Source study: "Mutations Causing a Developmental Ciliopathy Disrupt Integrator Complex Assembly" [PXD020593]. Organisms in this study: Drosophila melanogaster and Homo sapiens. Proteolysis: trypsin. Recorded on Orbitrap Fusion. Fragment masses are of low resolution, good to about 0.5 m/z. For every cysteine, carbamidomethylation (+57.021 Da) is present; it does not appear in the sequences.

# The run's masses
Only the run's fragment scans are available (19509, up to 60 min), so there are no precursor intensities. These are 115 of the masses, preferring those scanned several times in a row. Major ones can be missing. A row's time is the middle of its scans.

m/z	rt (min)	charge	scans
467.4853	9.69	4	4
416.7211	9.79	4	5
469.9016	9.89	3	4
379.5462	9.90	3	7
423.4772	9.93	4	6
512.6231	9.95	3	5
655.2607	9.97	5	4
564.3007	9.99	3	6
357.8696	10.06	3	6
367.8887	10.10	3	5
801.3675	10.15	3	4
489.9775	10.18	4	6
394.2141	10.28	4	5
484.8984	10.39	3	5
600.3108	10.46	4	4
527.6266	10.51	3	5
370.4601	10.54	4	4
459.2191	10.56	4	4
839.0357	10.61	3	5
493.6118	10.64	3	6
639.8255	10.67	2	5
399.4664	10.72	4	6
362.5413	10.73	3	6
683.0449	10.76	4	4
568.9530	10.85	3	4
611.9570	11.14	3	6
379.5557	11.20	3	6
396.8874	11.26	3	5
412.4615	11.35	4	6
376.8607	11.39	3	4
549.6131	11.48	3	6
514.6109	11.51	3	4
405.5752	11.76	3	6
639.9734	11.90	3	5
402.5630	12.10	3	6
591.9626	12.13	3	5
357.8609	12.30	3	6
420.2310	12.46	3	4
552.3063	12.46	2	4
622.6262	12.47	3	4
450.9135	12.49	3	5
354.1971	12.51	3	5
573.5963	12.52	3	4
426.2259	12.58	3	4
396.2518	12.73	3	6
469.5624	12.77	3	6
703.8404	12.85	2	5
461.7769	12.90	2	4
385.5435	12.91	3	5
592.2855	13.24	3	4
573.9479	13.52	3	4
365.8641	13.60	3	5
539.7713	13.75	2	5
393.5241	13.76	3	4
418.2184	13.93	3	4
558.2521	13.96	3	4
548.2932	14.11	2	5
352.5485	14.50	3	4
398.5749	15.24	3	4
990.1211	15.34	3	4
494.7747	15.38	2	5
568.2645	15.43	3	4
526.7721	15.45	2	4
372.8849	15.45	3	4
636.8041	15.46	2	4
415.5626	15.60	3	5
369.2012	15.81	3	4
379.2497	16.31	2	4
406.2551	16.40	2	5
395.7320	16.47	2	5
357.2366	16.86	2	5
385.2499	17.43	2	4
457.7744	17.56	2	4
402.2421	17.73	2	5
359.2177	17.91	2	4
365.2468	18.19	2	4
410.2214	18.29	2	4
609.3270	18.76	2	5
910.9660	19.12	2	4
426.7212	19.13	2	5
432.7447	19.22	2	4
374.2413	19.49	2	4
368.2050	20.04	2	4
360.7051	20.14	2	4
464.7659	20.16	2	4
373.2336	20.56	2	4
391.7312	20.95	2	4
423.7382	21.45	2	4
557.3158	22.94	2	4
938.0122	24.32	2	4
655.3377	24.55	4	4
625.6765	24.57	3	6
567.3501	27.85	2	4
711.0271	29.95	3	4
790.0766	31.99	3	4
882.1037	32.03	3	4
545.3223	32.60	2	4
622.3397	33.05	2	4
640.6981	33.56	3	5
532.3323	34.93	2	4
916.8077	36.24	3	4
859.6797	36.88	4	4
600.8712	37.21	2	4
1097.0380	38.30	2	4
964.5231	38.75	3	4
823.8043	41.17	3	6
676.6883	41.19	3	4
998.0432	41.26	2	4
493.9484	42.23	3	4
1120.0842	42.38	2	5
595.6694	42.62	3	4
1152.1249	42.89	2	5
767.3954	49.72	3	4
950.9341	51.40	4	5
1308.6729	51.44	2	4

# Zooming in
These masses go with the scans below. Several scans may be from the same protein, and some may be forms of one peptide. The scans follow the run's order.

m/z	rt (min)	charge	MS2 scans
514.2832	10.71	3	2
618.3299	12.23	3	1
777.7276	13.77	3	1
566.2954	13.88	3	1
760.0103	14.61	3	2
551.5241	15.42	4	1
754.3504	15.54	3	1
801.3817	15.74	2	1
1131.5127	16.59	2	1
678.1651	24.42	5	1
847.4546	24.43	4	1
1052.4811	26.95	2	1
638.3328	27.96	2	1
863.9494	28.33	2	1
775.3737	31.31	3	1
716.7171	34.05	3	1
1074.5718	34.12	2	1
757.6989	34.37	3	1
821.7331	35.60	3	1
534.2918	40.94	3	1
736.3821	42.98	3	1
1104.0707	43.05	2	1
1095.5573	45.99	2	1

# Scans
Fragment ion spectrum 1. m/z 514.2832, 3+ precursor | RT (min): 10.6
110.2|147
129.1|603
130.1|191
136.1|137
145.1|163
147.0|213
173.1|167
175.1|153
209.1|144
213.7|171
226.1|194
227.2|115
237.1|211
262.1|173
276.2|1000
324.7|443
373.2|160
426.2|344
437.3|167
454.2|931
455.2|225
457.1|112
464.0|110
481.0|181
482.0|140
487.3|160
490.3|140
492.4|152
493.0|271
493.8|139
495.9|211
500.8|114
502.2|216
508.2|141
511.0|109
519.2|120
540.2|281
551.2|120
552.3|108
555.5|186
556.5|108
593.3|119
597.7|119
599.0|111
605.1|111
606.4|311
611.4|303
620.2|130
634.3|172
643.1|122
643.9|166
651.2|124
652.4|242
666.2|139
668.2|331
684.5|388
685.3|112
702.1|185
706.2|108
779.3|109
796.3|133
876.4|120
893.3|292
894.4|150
Potential peptides: {"TRPVPPPQQNGPPR": 0.99}
Source protein: Cleavage and polyadenylation specificity factor subunit 6 (Cpsf6, Q9VSH4, Drosophila melanogaster)
Peak annotations:
b5++ 276.2
b4 454.2
b6++ 324.7
y4 426.2
y6 668.2
y8 893.3
y5 540.2
b4 M+1 455.2
y9++ 495.9
y4++ 213.7
b8++ or b4-NH3 437.3
b7++ 373.2
y1 175.1
b9-H2O++ 492.4
y8 M+1 894.4
y7 796.3
b5 551.2

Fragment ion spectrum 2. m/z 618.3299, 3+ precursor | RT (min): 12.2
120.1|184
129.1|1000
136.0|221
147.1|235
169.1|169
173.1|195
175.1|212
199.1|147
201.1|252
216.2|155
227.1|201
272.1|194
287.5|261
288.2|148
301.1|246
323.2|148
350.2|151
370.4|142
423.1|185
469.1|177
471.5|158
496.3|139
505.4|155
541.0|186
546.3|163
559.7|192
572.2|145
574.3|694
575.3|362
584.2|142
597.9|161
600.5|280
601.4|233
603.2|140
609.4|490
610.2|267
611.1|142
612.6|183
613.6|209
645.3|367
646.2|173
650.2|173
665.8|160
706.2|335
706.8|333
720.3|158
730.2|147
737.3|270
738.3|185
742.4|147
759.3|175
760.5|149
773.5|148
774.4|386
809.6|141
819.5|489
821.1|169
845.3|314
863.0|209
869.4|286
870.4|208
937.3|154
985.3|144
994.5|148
Potential peptides: {"KSPEPVVAEAAEAPSSKR": 0.99}
Source protein: Cleavage and polyadenylation specificity factor subunit 6 (Cpsf6, Q9VSH4, Drosophila melanogaster)
Peak annotations:
y5 574.3
y16++ 819.5
y7 774.4
y6 645.3
y14++ 706.2
y8 845.3
y1 175.1
y17++ 863.0
parent-H2O+++ 612.6
y6 M+1 646.2
b7-NH3 720.3
b2 216.2
y6++ 323.2

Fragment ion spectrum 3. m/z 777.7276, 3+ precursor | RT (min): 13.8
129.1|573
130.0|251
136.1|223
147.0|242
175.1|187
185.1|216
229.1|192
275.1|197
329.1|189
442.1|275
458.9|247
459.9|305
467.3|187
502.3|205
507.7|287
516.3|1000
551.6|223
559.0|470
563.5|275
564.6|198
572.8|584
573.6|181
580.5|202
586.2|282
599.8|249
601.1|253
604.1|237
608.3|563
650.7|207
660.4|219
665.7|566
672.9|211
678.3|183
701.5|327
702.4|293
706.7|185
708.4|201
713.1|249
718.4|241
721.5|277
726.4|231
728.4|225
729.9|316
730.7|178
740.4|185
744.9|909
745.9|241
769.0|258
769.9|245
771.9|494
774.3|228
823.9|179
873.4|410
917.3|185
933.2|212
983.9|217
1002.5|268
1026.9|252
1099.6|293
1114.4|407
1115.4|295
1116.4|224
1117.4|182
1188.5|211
Potential peptides: {"IDHTLHAENLANEEAANNVKK": 0.99}
Source protein: U5 small nuclear ribonucleoprotein 200 kDa helicase (Brr2, Q9VUV9, Drosophila melanogaster)
Peak annotations:
b9++ 516.3
b10++ 572.8
y1-H2O 129.1
b12++ 665.7
b11++ 608.3
parent-H2O+++ 771.9
y10++ 559.0
y8 873.4
b13++ 729.9
y9 1002.5
y1 147.0
y7-H2O 726.4
y18++ 983.9
y17++ 933.2
y12++ 650.7
y13++ 708.4
y2 275.1
b2 229.1
b4 467.3
b8 917.3

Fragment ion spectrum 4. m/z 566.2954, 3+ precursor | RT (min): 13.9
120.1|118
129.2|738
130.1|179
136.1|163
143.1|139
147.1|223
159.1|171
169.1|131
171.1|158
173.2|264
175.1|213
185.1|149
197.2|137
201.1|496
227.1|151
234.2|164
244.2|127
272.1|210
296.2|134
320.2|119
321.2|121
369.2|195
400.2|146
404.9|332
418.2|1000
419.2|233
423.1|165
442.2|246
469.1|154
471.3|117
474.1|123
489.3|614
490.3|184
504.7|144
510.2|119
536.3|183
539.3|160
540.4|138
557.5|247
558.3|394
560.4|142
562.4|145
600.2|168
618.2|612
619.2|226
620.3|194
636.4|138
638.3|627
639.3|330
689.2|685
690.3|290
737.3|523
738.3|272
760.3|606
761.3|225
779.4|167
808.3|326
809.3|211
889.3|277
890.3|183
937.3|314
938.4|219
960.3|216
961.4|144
Relative to scan 2, the neutral mass is about 156.10 Da lighter. Shifted by that mass: that scan's y5 to 418.2 (y4 here), y6 to 489.3 (y5 here), y7 to 618.2 (y6 here), y8 to 689.2 (y7 here).
Potential peptides: {"KSPEPVVAEAAEAPSSK": 0.99}
Source protein: Cleavage and polyadenylation specificity factor subunit 6 (Cpsf6, Q9VSH4, Drosophila melanogaster)
Peak annotations:
y4 418.2
y1-H2O 129.2
y7 689.2
b6 638.3
y5 489.3
y6 618.2
y8 760.3
b7 737.3
b8++ 404.9
b6 M+1 639.3
b8 808.3
b9 937.3
y7 M+1 690.3
y9 889.3
b7 M+1 738.3
b4 442.2
y4 M+1 419.2
y6 M+1 619.2
y8 M+1 761.3
y1 147.1
b9 M+1 938.4
y10 960.3
b8 M+1 809.3
b7++ 369.2
y5 M+1 490.3
y9 M+1 890.3
y6-H2O 600.2
y2 234.2
b5 539.3
b9++ 469.1
y4-H2O 400.2
b10++ 504.7
y10 M+1 961.4
parent-H2O+++ 560.4
b3-NH3 296.2
y3 321.2

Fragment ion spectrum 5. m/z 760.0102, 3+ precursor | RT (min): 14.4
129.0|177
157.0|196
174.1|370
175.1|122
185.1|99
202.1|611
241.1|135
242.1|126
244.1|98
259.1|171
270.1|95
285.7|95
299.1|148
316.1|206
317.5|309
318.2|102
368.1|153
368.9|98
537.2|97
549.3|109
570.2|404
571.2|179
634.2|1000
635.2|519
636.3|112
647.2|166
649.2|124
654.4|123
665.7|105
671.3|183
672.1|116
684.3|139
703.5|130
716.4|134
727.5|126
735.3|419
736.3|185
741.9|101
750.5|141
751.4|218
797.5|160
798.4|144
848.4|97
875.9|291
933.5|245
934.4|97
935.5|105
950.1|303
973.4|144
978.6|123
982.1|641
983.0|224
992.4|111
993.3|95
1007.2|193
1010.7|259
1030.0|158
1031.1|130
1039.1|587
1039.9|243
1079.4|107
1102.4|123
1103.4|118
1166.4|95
Potential peptides: {"NSGGPN(deam)GVYHQSSGSLTPTM(ox)NR": 0.98}
Source protein: Cleavage and polyadenylation specificity factor subunit 6 (Cpsf6, Q9VSH4, Drosophila melanogaster)
Peak annotations:
y5 634.2
y18++ 982.1
b2 202.1
y20++ 1039.1
y5 M+1 635.2
y6 735.3
a2 174.1
y5++ 317.5
y16++ 875.9
y19++ 1010.7
y17++ 933.5
b4 316.1
y1-H2O 157.0
y6 M+1 736.3
b3 259.1
y6++ 368.1
b4-NH3 299.1
b8 684.3
b3-H2O 241.1
y1 175.1
y9 992.4
y10 1079.4
y8 935.5
y7 848.4
y4 537.2
y11 1166.4

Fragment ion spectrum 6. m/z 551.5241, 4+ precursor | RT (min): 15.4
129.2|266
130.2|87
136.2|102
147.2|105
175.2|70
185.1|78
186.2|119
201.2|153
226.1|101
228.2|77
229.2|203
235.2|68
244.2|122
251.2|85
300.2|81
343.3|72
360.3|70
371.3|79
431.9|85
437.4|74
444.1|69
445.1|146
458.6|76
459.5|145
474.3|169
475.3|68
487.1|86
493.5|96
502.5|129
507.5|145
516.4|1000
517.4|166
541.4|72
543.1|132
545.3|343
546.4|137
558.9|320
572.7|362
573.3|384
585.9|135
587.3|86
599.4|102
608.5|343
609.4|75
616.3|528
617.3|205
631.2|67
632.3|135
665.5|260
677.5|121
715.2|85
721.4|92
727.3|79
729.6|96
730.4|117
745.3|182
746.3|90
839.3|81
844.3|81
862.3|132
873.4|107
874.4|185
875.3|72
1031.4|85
Against scan 3, this peptide measures about 128.09 Da lighter. Shared peaks include scan 3's b9++, b10++, b11++, b12++ and y1. Moved by the same mass: scan 3's y8 to 745.3 (y7 here), y9 to 874.4 (y8 here).
Potential peptides: {"IDHTLHAENLANEEAANNVK": 0.99}
Source protein: U5 small nuclear ribonucleoprotein 200 kDa helicase (Brr2, Q9VUV9, Drosophila melanogaster)
Peak annotations:
b9++ 516.4
y6 616.3
b10++ 572.7
b11++ 608.5
y5 545.3
b12++ 665.5
y6 M+1 617.3
b2 or y2-NH3 229.2
y8 874.4
y7 745.3
y4 474.3
a2 201.2
y5 M+1 546.4
y1 147.2
b11-H2O++ 599.4
y7 M+1 746.3
b13+++ 487.1
y11++ 587.3
b9 1031.4
y7-H2O 727.3
y2-H2O 228.2
y8 M+1 875.3
y3-NH3 343.3
y3 360.3
y4 M+1 475.3

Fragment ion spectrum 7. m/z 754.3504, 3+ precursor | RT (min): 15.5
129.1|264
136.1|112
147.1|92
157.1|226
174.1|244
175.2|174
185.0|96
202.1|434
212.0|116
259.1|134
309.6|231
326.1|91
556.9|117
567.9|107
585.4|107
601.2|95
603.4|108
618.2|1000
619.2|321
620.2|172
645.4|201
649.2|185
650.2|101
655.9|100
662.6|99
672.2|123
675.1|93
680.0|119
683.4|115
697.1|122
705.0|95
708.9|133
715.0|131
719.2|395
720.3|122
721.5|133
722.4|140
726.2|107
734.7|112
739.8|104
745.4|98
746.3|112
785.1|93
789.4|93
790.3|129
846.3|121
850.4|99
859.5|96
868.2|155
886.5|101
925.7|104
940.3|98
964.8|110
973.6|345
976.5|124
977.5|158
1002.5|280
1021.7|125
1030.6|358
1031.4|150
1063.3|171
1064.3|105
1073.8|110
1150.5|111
Relative to scan 5, this peptide measures about 16.98 Da lighter. Recurring here: that scan's b2 and b3. Moved by the same mass, divided by the ion's charge: scan 5's y18++ to 973.6, y20++ to 1030.6.
Potential peptides: {"NSGGPNGVYHQSSGSLTPTMNR": 0.99}
Source protein: Cleavage and polyadenylation specificity factor subunit 6 (Cpsf6, Q9VSH4, Drosophila melanogaster)
Peak annotations:
y5 618.2
b2 202.1
y6 719.2
y20++ 1030.6
y18++ 973.6
y5 M+1 619.2
a2 174.1
y5++ 309.6
y1-H2O 157.1
y10 1063.3
y16++ 868.2
b3 259.1
y9 976.5
b14++ 672.2
y6 M+1 720.3
b9 846.3
b8 683.4
imm. Y 136.1
y11 1150.5
y10 M+1 1064.3
b2-NH3 185.0
y5-NH3 601.2

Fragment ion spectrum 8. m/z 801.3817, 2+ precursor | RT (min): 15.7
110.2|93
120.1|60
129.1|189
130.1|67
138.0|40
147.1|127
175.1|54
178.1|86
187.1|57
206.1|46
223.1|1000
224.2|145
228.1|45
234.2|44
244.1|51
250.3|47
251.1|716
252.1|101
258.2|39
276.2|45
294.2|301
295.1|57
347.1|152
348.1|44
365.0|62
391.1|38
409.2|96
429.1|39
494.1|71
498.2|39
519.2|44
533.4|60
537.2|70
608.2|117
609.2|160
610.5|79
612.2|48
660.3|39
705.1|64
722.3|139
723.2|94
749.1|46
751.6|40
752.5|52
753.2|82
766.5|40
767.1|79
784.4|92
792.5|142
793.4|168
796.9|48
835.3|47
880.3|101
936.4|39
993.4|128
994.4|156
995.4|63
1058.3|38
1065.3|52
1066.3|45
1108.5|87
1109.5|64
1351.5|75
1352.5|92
Potential peptides: {"HINEDGTINAQDFK": 0.99}
Source protein: U5 small nuclear ribonucleoprotein 200 kDa helicase (Brr2, Q9VUV9, Drosophila melanogaster)
Peak annotations:
a2 223.1
b2 251.1
y2 294.2
y1-H2O 129.1
parent-NH3++ 793.4
b5 609.2
b9 994.4
b3-H2O 347.1
parent-H2O++ 792.5
y6 722.3
y9 993.4
y1 147.1
y5 608.2
b8 880.3
y3 409.2
y10 1108.5
b7 767.1
y12 1351.5
b4 494.1
y4 537.2
y10 M+1 1109.5
b9 M+1 995.4
b3 365.0
imm. F 120.1
b10 1065.3
y7 835.3
y2-H2O 276.2
y4-H2O 519.2
y8 936.4
y3-H2O 391.1

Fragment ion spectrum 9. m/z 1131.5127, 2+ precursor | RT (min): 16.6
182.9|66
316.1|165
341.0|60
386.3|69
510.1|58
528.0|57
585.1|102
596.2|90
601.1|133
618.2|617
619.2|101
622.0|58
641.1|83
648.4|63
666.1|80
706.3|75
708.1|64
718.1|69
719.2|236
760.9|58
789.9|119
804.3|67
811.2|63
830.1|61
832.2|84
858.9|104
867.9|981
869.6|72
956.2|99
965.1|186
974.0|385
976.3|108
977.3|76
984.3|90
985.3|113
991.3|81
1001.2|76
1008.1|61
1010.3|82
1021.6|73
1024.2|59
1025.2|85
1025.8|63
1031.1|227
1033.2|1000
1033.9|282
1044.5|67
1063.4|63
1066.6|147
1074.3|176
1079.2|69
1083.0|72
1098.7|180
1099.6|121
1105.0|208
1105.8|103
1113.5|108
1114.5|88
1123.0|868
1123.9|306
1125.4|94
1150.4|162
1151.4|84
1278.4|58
Against scan 7, the neutral mass is about 0.98 Da heavier. Recurring here: scan 7's y5, y6, y9, y10, y11, y16++, y18++ and y20++.
Potential peptides: {"NSGGPN(deam)GVYHQSSGSLTPTMNR": 0.98}
Source protein: Cleavage and polyadenylation specificity factor subunit 6 (Cpsf6, Q9VSH4, Drosophila melanogaster)
Peak annotations:
y16++ 867.9
y5 618.2
y18++ 974.0
y6 719.2
y20++ 1031.1
y18-H2O++ 965.1
b4 316.1
y11 1150.4
y5-NH3 601.1
y14++ 789.9
y9 976.3
y16-H2O++ 858.9
b7 585.1
y5 M+1 619.2
a10 956.2
b10 984.3
y11 M+1 1151.4
b8-H2O 666.1
y9 M+1 977.3
y10 1063.4
b6-H2O 510.1
y12 1278.4
b6 528.0

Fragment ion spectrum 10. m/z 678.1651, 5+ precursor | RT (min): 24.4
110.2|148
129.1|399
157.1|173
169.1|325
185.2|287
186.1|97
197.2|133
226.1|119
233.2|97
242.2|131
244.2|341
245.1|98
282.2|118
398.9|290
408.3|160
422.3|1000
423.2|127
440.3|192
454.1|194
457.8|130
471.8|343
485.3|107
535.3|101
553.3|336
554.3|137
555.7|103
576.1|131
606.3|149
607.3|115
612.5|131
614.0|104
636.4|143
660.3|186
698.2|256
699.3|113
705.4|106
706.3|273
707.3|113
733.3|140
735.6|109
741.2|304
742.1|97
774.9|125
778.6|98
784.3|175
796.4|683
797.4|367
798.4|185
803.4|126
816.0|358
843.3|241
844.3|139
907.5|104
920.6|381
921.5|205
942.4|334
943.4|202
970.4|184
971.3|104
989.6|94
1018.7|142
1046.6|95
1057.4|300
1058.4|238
Potential peptides: {"KGYEEVHVPALKPVPFDANEELQPVDKLPK": 0.99}
Source protein: U5 small nuclear ribonucleoprotein 200 kDa helicase (Brr2, Q9VUV9, Drosophila melanogaster)
Peak annotations:
b7++ 422.3
y7 796.4
y1-H2O 129.1
y16++ 920.6
y7 M+1 797.4
y22+++ 816.0
b8++ 471.8
y2 244.2
b8 942.4
b20+++ or y13++ 741.2
y7++ 398.9
b6 706.3
b7 843.3
b8 M+1 943.4
y18++ 1018.7
b7 M+1 844.3
b11++ 612.5
y2-H2O 226.1
b6 M+1 707.3
y4 485.3
y12++ 705.4
y8-NH3 907.5
b10++ 555.7
b19++ 1046.6
b18++ 989.6

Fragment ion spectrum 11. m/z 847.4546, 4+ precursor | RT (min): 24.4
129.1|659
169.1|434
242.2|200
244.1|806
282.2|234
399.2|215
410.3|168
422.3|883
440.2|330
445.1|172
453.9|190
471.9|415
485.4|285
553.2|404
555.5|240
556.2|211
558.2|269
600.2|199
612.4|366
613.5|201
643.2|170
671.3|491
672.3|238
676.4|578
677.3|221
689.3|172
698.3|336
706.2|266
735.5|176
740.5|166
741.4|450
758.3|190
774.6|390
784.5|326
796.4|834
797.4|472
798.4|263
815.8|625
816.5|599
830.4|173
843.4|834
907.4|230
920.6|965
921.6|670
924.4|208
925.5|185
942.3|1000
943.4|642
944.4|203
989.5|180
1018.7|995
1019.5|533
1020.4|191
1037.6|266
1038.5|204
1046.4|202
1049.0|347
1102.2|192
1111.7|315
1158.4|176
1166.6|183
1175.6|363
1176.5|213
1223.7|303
The same neutral mass as scan 10, in a different charge state and at about the same time. Recurring here: scan 10's b11++, b18++, b19++, y2, y4, y7, y16++ and y18++.
Potential peptides: {"KGYEEVHVPALKPVPFDANEELQPVDKLPK": 0.99}
Source protein: U5 small nuclear ribonucleoprotein 200 kDa helicase (Brr2, Q9VUV9, Drosophila melanogaster)
Peak annotations:
b8 942.3
y18++ 1018.7
y16++ 920.6
b7++ 422.3
y7 796.4
b7 843.4
y2 244.1
y1-H2O 129.1
b8 M+1 943.4
b12++ 676.4
y7 M+1 797.4
b20+++ or y13++ 741.4
b8++ 471.9
b14++ 774.6
b11++ 612.4
b21++ 1175.6
b19+++ 698.3
b11 or y22++ 1223.7
y4 485.4
b6 706.2
y9 1037.6
y8-NH3 907.4
b10++ 556.2
y8 or b8-H2O 924.4
y9 M+1 1038.5
b19++ 1046.4
y5 600.2
b20-H2O++ 1102.2
y10 1166.6
b18++ 989.5
b6-NH3 689.3

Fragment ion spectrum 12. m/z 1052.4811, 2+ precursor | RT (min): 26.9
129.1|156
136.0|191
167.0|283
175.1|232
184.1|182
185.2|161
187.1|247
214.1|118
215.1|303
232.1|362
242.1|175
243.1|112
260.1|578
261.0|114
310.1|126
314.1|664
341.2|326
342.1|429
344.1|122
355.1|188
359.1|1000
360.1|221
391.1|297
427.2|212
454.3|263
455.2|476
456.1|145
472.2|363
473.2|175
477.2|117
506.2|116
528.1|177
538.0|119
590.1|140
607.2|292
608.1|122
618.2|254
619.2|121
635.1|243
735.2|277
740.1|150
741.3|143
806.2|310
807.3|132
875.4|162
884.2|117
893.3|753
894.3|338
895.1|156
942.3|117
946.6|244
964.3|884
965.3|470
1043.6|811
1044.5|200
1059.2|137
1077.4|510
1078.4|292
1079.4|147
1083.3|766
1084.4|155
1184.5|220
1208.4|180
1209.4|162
Potential peptides: {"QMVLYCTMLASAQTDSER": 0.99}
Source protein: U5 small nuclear ribonucleoprotein 200 kDa helicase (Brr2, Q9VUV9, Drosophila melanogaster)
Peak annotations:
b3 359.1
y9 964.3
parent-H2O++ 1043.6
y8 893.3
b2 260.1
y10 1077.4
b4-NH3 455.2
y9 M+1 965.3
b3-NH3 342.1
b4 472.2
a2 232.1
y8 M+1 894.3
y7 806.2
y3 391.1
y5 607.2
y10 M+1 1078.4
y6 735.2
b4-H2O 454.3
b5-NH3 618.2
b5 635.1
y1 175.1
b3 M+1 360.1
imm. Y 136.0
y11 1208.4
b2-H2O 242.1
y11 M+1 1209.4
b4-NH3 M+1 456.1
y5-NH3 590.1
y7 M+1 807.3
y5 M+1 608.1
b5-NH3 M+1 619.2
y4 506.2

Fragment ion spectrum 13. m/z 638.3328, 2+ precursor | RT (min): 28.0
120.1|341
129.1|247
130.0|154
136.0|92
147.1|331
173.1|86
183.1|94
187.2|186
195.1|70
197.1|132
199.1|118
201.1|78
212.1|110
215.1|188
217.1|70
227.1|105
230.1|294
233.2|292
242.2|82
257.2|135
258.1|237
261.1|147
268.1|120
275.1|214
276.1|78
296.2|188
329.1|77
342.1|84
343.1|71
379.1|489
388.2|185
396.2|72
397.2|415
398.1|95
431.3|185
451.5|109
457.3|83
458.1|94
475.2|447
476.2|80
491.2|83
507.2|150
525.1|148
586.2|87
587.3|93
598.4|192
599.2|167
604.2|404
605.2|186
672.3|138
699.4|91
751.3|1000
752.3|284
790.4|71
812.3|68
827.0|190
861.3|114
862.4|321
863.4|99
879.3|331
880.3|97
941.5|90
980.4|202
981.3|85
Potential peptides: {"(pyro)-QALTQFESLQK": 0.99}
Source protein: Cleavage and polyadenylation specificity factor subunit 6 (Cpsf6, Q9VSH4, Drosophila melanogaster)
Peak annotations:
y6 751.3
b4-H2O 379.1
y4 475.2
b4 397.2
y5 604.2
imm. F 120.1
y7 879.3
y1 147.1
y7-NH3 862.4
y6 M+1 752.3
y2-NH3 258.1
y2 275.1
y8 980.4
b3 296.2
y5 M+1 605.2
y3 388.2
b5-H2O 507.2
b5 525.1
b6 672.3
y2-H2O 257.2
a3 268.1
y7-NH3 M+1 863.4
y7 M+1 880.3
b4 M+1 398.1
b2 183.1
y5-NH3 587.3
y5-H2O 586.2
y8 M+1 981.3
y4-H2O 457.3
y4 M+1 476.2

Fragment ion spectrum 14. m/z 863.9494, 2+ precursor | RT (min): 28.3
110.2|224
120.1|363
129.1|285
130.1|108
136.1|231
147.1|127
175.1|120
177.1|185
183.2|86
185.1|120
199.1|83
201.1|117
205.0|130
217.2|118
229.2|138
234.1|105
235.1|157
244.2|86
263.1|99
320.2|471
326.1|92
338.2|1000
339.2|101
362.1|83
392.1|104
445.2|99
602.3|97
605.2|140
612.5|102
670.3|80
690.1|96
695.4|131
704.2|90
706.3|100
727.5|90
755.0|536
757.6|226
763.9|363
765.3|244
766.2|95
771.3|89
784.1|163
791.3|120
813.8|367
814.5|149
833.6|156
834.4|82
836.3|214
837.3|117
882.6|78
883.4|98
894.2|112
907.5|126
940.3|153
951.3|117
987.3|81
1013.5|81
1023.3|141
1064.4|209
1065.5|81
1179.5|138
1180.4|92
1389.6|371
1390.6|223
Potential peptides: {"SLHPLDIDAYWLQR": 0.99}
Source protein: U5 small nuclear ribonucleoprotein 200 kDa helicase (Brr2, Q9VUV9, Drosophila melanogaster)
Peak annotations:
b3 338.2
y12-H2O++ 755.0
b3-H2O 320.2
y11 1389.6
y12++ 763.9
y5 765.3
imm. Y 136.1
y11 M+1 1390.6
y6 836.3
y8 1064.4
y9 1179.5
y11++ 695.4
y1 175.1
b2 201.1
y6 M+1 837.3
y7 951.3
y4 602.3
y5 M+1 766.2
y9 M+1 1180.4
y8 M+1 1065.5

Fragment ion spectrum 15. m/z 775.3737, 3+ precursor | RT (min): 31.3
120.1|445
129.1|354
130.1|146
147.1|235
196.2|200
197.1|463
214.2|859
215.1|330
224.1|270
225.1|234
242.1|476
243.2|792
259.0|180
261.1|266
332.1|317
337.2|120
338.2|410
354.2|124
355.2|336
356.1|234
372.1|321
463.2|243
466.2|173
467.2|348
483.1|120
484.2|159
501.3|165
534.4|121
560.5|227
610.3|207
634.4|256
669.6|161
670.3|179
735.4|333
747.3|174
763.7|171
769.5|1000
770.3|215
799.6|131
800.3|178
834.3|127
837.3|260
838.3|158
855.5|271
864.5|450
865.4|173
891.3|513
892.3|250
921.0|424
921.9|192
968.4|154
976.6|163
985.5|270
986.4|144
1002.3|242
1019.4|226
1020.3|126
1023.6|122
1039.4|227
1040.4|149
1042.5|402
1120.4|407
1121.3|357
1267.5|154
Potential peptides: {"QLLELEEMAFTQGSHFMANK": 0.99}
Source protein: U5 small nuclear ribonucleoprotein 200 kDa helicase (Brr2, Q9VUV9, Drosophila melanogaster)
Peak annotations:
parent-H2O+++ 769.5
a2 214.2
y8 891.3
b2 242.1
y15++ 864.5
imm. F 120.1
y16++ 921.0
b3-NH3 338.2
y10 1120.4
y18++ 1042.5
y10 M+1 1121.3
y1-H2O 129.1
b4-NH3 467.2
b3 355.2
y13++ 735.4
y3 332.1
b7 or y15-H2O++ 855.5
y17++ 985.5
b2-H2O 224.1
y2 261.1
y11++ 634.4
y8 M+1 892.3
y4 463.2
y1 147.1
y9 1019.4
y5 610.3
y14++ 800.3
y6 747.3
b4-H2O 466.2
y17-H2O++ 976.6
b4 484.2
y11 1267.5
b8-H2O 968.4
y7 834.3
y9 M+1 1020.3
b18-H2O++ 1023.6
b3-H2O 337.2

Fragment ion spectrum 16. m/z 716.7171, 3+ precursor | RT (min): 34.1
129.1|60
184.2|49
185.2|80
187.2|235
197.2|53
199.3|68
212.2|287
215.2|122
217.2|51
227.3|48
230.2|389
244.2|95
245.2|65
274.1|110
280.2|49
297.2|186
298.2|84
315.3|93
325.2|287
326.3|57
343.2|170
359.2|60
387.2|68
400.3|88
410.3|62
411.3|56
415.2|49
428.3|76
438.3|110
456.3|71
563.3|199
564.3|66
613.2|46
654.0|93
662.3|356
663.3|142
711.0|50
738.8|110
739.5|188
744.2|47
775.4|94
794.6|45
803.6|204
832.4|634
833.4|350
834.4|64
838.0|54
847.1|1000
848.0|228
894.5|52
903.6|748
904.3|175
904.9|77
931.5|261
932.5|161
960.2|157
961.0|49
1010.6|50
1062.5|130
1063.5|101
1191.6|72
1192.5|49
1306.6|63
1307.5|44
Potential peptides: {"GATLLSEGIDEMVGIVYRPK": 0.99}
Source protein: U5 small nuclear ribonucleoprotein 200 kDa helicase (Brr2, Q9VUV9, Drosophila melanogaster)
Peak annotations:
y15++ 847.1
y16++ 903.6
y7 832.4
b3 230.2
y5 662.3
y7 M+1 833.4
b4-H2O 325.2
y8 931.5
y14++ 803.6
y4 563.3
b4 343.2
y8 M+1 932.5
y17++ 960.2
y5 M+1 663.3
y9 1062.5
b5-H2O 438.3
y13++ 738.8
y9 M+1 1063.5
y2 244.2
y6 775.4
a4 315.3
y11++ 654.0
y3 400.3
a5 428.3
y10 1191.6
b5 456.3
y4 M+1 564.3
y11 1306.6
y15-H2O++ 838.0
y16-H2O++ 894.5
y18++ 1010.6
y10 M+1 1192.5
y14-H2O++ 794.6
y11 M+1 1307.5

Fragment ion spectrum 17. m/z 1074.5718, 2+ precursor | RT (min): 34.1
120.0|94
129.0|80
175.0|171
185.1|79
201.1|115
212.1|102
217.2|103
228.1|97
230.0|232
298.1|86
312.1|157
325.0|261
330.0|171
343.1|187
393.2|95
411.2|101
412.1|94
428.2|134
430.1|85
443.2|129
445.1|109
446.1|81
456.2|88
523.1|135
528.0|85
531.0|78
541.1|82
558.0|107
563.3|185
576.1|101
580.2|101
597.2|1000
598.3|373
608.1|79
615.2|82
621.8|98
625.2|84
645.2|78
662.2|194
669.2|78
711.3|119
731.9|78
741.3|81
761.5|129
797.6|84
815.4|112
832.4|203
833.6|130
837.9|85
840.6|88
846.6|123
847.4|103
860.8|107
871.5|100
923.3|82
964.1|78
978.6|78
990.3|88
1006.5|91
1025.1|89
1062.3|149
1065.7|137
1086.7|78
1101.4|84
Same neutral mass as scan 16, at another charge and at about the same time. Recurring here: that scan's b3, b4, b5, y4, y5 and y7.
Potential peptides: {"GATLLSEGIDEMVGIVYRPK": 0.90}
Source protein: U5 small nuclear ribonucleoprotein 200 kDa helicase (Brr2, Q9VUV9, Drosophila melanogaster)
Peak annotations:
b4-H2O 325.0
b3 230.0
y7 832.4
y5 662.2
b4 343.1
y4 563.3
parent-H2O++ 1065.7
a5 428.2
b8-H2O 711.3
y7-NH3 815.4
b3-H2O 212.1
b5 456.2
y5-NH3 645.2

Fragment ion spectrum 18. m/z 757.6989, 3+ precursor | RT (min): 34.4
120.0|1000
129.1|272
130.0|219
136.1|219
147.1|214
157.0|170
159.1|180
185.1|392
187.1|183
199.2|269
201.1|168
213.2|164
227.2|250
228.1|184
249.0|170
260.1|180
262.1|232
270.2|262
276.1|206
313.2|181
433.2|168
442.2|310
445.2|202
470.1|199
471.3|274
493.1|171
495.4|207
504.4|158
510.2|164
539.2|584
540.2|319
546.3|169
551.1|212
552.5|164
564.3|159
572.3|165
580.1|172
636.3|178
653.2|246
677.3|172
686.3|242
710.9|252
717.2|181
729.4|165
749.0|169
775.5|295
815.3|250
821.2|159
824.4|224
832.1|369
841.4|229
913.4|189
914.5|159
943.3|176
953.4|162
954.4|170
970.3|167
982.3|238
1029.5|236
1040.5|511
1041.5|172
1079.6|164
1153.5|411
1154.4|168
Potential peptides: {"LAFNYLEDLAQEFHANYGR": 0.95}
Source protein: Secretory 22, isoform B (Sec22, M9PGI6, Drosophila melanogaster)
Peak annotations:
imm. F 120.0
b18-H2O++ or b18-NH3++ 1040.5
b2 185.1
y14++ 832.1
y13++ 775.5
y12++ 710.9
y11++ 653.2
imm. Y 136.1
y15++ 913.4
y6 717.2
y5 580.1
y16++ 970.3
b9 or y18++ 1079.6

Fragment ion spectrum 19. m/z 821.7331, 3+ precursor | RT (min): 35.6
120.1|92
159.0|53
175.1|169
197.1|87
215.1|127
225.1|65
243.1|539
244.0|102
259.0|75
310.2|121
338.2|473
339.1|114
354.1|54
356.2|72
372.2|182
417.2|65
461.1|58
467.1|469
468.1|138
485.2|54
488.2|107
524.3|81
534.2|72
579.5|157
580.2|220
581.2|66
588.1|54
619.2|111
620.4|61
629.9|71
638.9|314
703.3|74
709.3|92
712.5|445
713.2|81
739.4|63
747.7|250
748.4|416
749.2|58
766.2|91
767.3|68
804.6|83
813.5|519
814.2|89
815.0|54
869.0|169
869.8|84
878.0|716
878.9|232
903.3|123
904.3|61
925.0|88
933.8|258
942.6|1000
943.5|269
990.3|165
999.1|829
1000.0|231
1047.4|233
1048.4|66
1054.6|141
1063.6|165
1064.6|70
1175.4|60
Potential peptides: {"(pyro)-QLLELEEMAFTQGSHFMANKR": 0.99}
Source protein: U5 small nuclear ribonucleoprotein 200 kDa helicase (Brr2, Q9VUV9, Drosophila melanogaster)
Peak annotations:
y16++ 942.6
y17++ 999.1
y15++ 878.0
y14++ 813.5
b3 338.2
b4 467.1
y12++ 712.5
y11++ 638.9
y16-NH3++ or y16-H2O++ 933.8
y9 1047.4
b5 580.2
y1 175.1
y15-H2O++ 869.0
y18++ 1063.6
y8 990.3
y18-H2O++ 1054.6
b4 M+1 468.1
y7 903.3
y5++ or a3 310.2
y5 619.2
y4 488.2
imm. F 120.1
b6 709.3
y6 766.2
a2 197.1
y9++ 524.3
y11-H2O++ 629.9
y9 M+1 1048.4
b5 M+1 581.2
b2 225.1
y3 417.2
y7 M+1 904.3
y10 1175.4
y10++ 588.1
b8++ 485.2

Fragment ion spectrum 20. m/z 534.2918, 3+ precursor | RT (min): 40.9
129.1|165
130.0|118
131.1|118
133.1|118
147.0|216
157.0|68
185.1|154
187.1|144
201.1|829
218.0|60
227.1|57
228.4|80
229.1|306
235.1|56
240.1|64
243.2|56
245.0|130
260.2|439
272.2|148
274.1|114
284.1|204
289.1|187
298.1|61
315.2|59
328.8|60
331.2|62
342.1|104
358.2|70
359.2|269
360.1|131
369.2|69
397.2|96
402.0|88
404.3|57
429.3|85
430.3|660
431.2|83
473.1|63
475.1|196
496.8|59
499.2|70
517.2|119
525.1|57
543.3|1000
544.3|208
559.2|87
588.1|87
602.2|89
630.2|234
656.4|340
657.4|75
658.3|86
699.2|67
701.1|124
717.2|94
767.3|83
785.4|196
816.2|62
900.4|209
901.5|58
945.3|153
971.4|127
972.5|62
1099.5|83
Potential peptides: {"DILCGAADEILAVLK": 0.99}
Source protein: U5 small nuclear ribonucleoprotein 200 kDa helicase (Brr2, Q9VUV9, Drosophila melanogaster)
Peak annotations:
y5 543.3
a2 201.1
y4 430.3
y2 260.2
y6 656.4
b2 229.1
y3 359.2
b6 or y12++ 630.2
y1 147.0
y8 900.4
y5 M+1 544.3
y7 785.4
b9 945.3
y5++ 272.2
y9 971.4
b7 701.1
b3 342.1
a6 602.2
b5 559.2
y11 1099.5
y4 M+1 431.2
y6 M+1 657.4
b9++ 473.1
y9 M+1 972.5
b8 816.2
y6++ 328.8
y8 M+1 901.5
y2-NH3 243.2

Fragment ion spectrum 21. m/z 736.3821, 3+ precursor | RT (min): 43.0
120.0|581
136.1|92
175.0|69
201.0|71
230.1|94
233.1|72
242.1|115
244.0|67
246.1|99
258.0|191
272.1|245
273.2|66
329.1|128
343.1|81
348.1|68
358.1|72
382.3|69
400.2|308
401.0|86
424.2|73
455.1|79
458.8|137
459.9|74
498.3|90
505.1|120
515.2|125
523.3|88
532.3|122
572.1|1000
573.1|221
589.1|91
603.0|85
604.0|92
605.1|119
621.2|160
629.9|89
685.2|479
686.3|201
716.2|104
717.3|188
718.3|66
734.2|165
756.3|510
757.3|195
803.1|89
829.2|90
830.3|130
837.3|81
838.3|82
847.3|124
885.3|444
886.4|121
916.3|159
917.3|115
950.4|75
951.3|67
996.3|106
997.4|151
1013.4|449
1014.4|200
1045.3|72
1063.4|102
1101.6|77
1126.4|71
Potential peptides: {"QTYEVLLSFIQEALGDQPR": 0.99}
Source protein: U5 small nuclear ribonucleoprotein 200 kDa helicase (Brr2, Q9VUV9, Drosophila melanogaster)
Peak annotations:
y5 572.1
imm. F 120.0
y7 756.3
y6 685.2
y9 1013.4
y8 885.3
y3 400.2
y2 272.1
y5 M+1 573.1
y6 M+1 686.3
y9 M+1 1014.4
y7 M+1 757.3
y4++ 258.0
b12-H2O++ or b6-NH3 717.3
b6 734.2
b5 621.2
b8-H2O 916.3
b7-NH3 830.3
y4 515.2
b7 847.3
b9-H2O++ 532.3
y8 M+1 886.4
b4-NH3 505.1
y9-NH3 996.3
b6-H2O 716.2
b2 230.1
imm. Y 136.1
y3 M+1 401.0
y6++ 343.1
b7++ 424.2
y3++ 201.0
y10 1126.4
y1 175.0

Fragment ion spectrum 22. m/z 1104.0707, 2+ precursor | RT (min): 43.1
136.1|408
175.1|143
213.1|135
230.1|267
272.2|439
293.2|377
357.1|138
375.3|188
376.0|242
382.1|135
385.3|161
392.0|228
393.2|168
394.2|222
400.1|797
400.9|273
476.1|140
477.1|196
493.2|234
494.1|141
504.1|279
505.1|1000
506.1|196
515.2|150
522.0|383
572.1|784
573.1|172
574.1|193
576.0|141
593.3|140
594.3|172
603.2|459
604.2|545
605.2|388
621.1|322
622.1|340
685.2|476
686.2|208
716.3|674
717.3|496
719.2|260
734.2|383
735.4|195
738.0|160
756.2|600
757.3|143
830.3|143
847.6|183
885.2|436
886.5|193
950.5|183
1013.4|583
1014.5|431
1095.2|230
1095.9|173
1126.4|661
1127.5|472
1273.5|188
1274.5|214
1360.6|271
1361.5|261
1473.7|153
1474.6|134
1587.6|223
Same neutral mass as scan 21, at another charge and at about the same time. Shared peaks include scan 21's y3, y4, y5, y6, y7, y8, y9 and y10.
Potential peptides: {"QTYEVLLSFIQEALGDQPR": 0.99}
Source protein: U5 small nuclear ribonucleoprotein 200 kDa helicase (Brr2, Q9VUV9, Drosophila melanogaster)
Peak annotations:
b4-NH3 505.1
y3 400.1
y5 572.1
b6-H2O 716.3
y10 1126.4
y7 756.2
y9 1013.4
b5-NH3 604.2
y6 685.2
y10 M+1 1127.5
b5-H2O 603.2
y2 272.2
y8 885.2
y9 M+1 1014.5
b4 522.0
b6 734.2
b5 621.1
b4-H2O 504.1
y3 M+1 400.9
y12 1360.6
b2 230.1
y12 M+1 1361.5
b3-NH3 376.0
parent-H2O++ 1095.2
y6 M+1 686.2
b4-NH3 M+1 506.1
y11 1273.5
parent-NH3++ 1095.9
y5 M+1 573.1
y13 1473.7
y4 515.2
b7-NH3 830.3
y7 M+1 757.3
y1 175.1
y3-H2O 382.1
y13 M+1 1474.6

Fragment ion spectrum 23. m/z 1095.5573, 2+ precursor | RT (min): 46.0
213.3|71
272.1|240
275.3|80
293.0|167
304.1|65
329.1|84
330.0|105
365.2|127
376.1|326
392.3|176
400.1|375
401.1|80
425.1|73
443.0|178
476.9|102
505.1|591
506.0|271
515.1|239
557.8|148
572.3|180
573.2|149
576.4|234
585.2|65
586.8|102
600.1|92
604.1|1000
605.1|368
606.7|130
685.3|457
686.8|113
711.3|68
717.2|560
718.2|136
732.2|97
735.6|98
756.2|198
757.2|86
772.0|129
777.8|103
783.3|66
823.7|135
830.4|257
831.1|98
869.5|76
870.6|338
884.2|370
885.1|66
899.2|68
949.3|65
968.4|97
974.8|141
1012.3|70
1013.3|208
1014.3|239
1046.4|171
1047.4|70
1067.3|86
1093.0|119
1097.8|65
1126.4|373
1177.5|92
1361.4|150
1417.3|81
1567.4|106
Against scan 21, the neutral mass is about 17.02 Da lighter. Recurring here: that scan's y2, y3, y4, y5, y6, y7, y9 and y10. Shifted by that mass: scan 21's b5 to 604.1, b6 to 717.2, b7 to 830.4.
Potential peptides: {"(pyro)-QTYEVLLSFIQEALGDQPR": 0.99}
Source protein: U5 small nuclear ribonucleoprotein 200 kDa helicase (Brr2, Q9VUV9, Drosophila melanogaster)
Peak annotations:
b5 604.1
b4 505.1
b6 717.2
y6 685.3
y3 400.1
y10 1126.4
b5 M+1 605.1
b3 376.1
b4 M+1 506.0
b7 830.4
y2 272.1
y4 515.1
y9 1013.3
y7 756.2
y5 572.3
b9-H2O 1046.4
b6 M+1 718.2
b10 1177.5
y7 M+1 757.2
y3 M+1 401.1

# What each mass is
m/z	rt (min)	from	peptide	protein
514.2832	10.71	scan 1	TRPVPPPQQNGPPR	Cpsf6
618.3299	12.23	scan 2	KSPEPVVAEAAEAPSSKR	Cpsf6
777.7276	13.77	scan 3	IDHTLHAENLANEEAANNVKK	Brr2
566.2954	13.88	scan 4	KSPEPVVAEAAEAPSSK	Cpsf6
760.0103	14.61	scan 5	NSGGPN(deam)GVYHQSSGSLTPTM(ox)NR	Cpsf6
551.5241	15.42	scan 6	IDHTLHAENLANEEAANNVK	Brr2
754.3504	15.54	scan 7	NSGGPNGVYHQSSGSLTPTMNR	Cpsf6
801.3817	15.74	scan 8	HINEDGTINAQDFK	Brr2
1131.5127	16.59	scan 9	NSGGPN(deam)GVYHQSSGSLTPTMNR	Cpsf6
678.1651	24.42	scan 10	KGYEEVHVPALKPVPFDANEELQPVDKLPK	Brr2
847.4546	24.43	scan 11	KGYEEVHVPALKPVPFDANEELQPVDKLPK	Brr2
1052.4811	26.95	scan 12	QMVLYCTMLASAQTDSER	Brr2
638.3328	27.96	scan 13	(pyro)-QALTQFESLQK	Cpsf6
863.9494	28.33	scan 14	SLHPLDIDAYWLQR	Brr2
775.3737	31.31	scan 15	QLLELEEMAFTQGSHFMANK	Brr2
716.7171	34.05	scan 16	GATLLSEGIDEMVGIVYRPK	Brr2
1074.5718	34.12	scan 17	GATLLSEGIDEMVGIVYRPK	Brr2
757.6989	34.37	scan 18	LAFNYLEDLAQEFHANYGR	Sec22
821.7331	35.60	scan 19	(pyro)-QLLELEEMAFTQGSHFMANKR	Brr2
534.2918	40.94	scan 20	DILCGAADEILAVLK	Brr2
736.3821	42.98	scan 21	QTYEVLLSFIQEALGDQPR	Brr2
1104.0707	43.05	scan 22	QTYEVLLSFIQEALGDQPR	Brr2
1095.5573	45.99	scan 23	(pyro)-QTYEVLLSFIQEALGDQPR	Brr2

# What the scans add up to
- Scans 1, 2, 4, 5, 7, 9 and 13: 5 peptides of Cleavage and polyadenylation specificity factor subunit 6 (Cpsf6, Q9VSH4, Drosophila melanogaster). These scans cover residues 70-91, 174-198 and 595-612 of its 652 residues.
- Scans 3, 6, 8, 10, 11, 12, 14, 15, 16, 17, 19, 20, 21, 22 and 23: 11 peptides of U5 small nuclear ribonucleoprotein 200 kDa helicase (Brr2, Q9VUV9, Drosophila melanogaster). These scans cover residues 86-105, 111-144, 239-259, 262-275, 331-348, 407-427, 440-469 and 524-537 of its 2142 residues.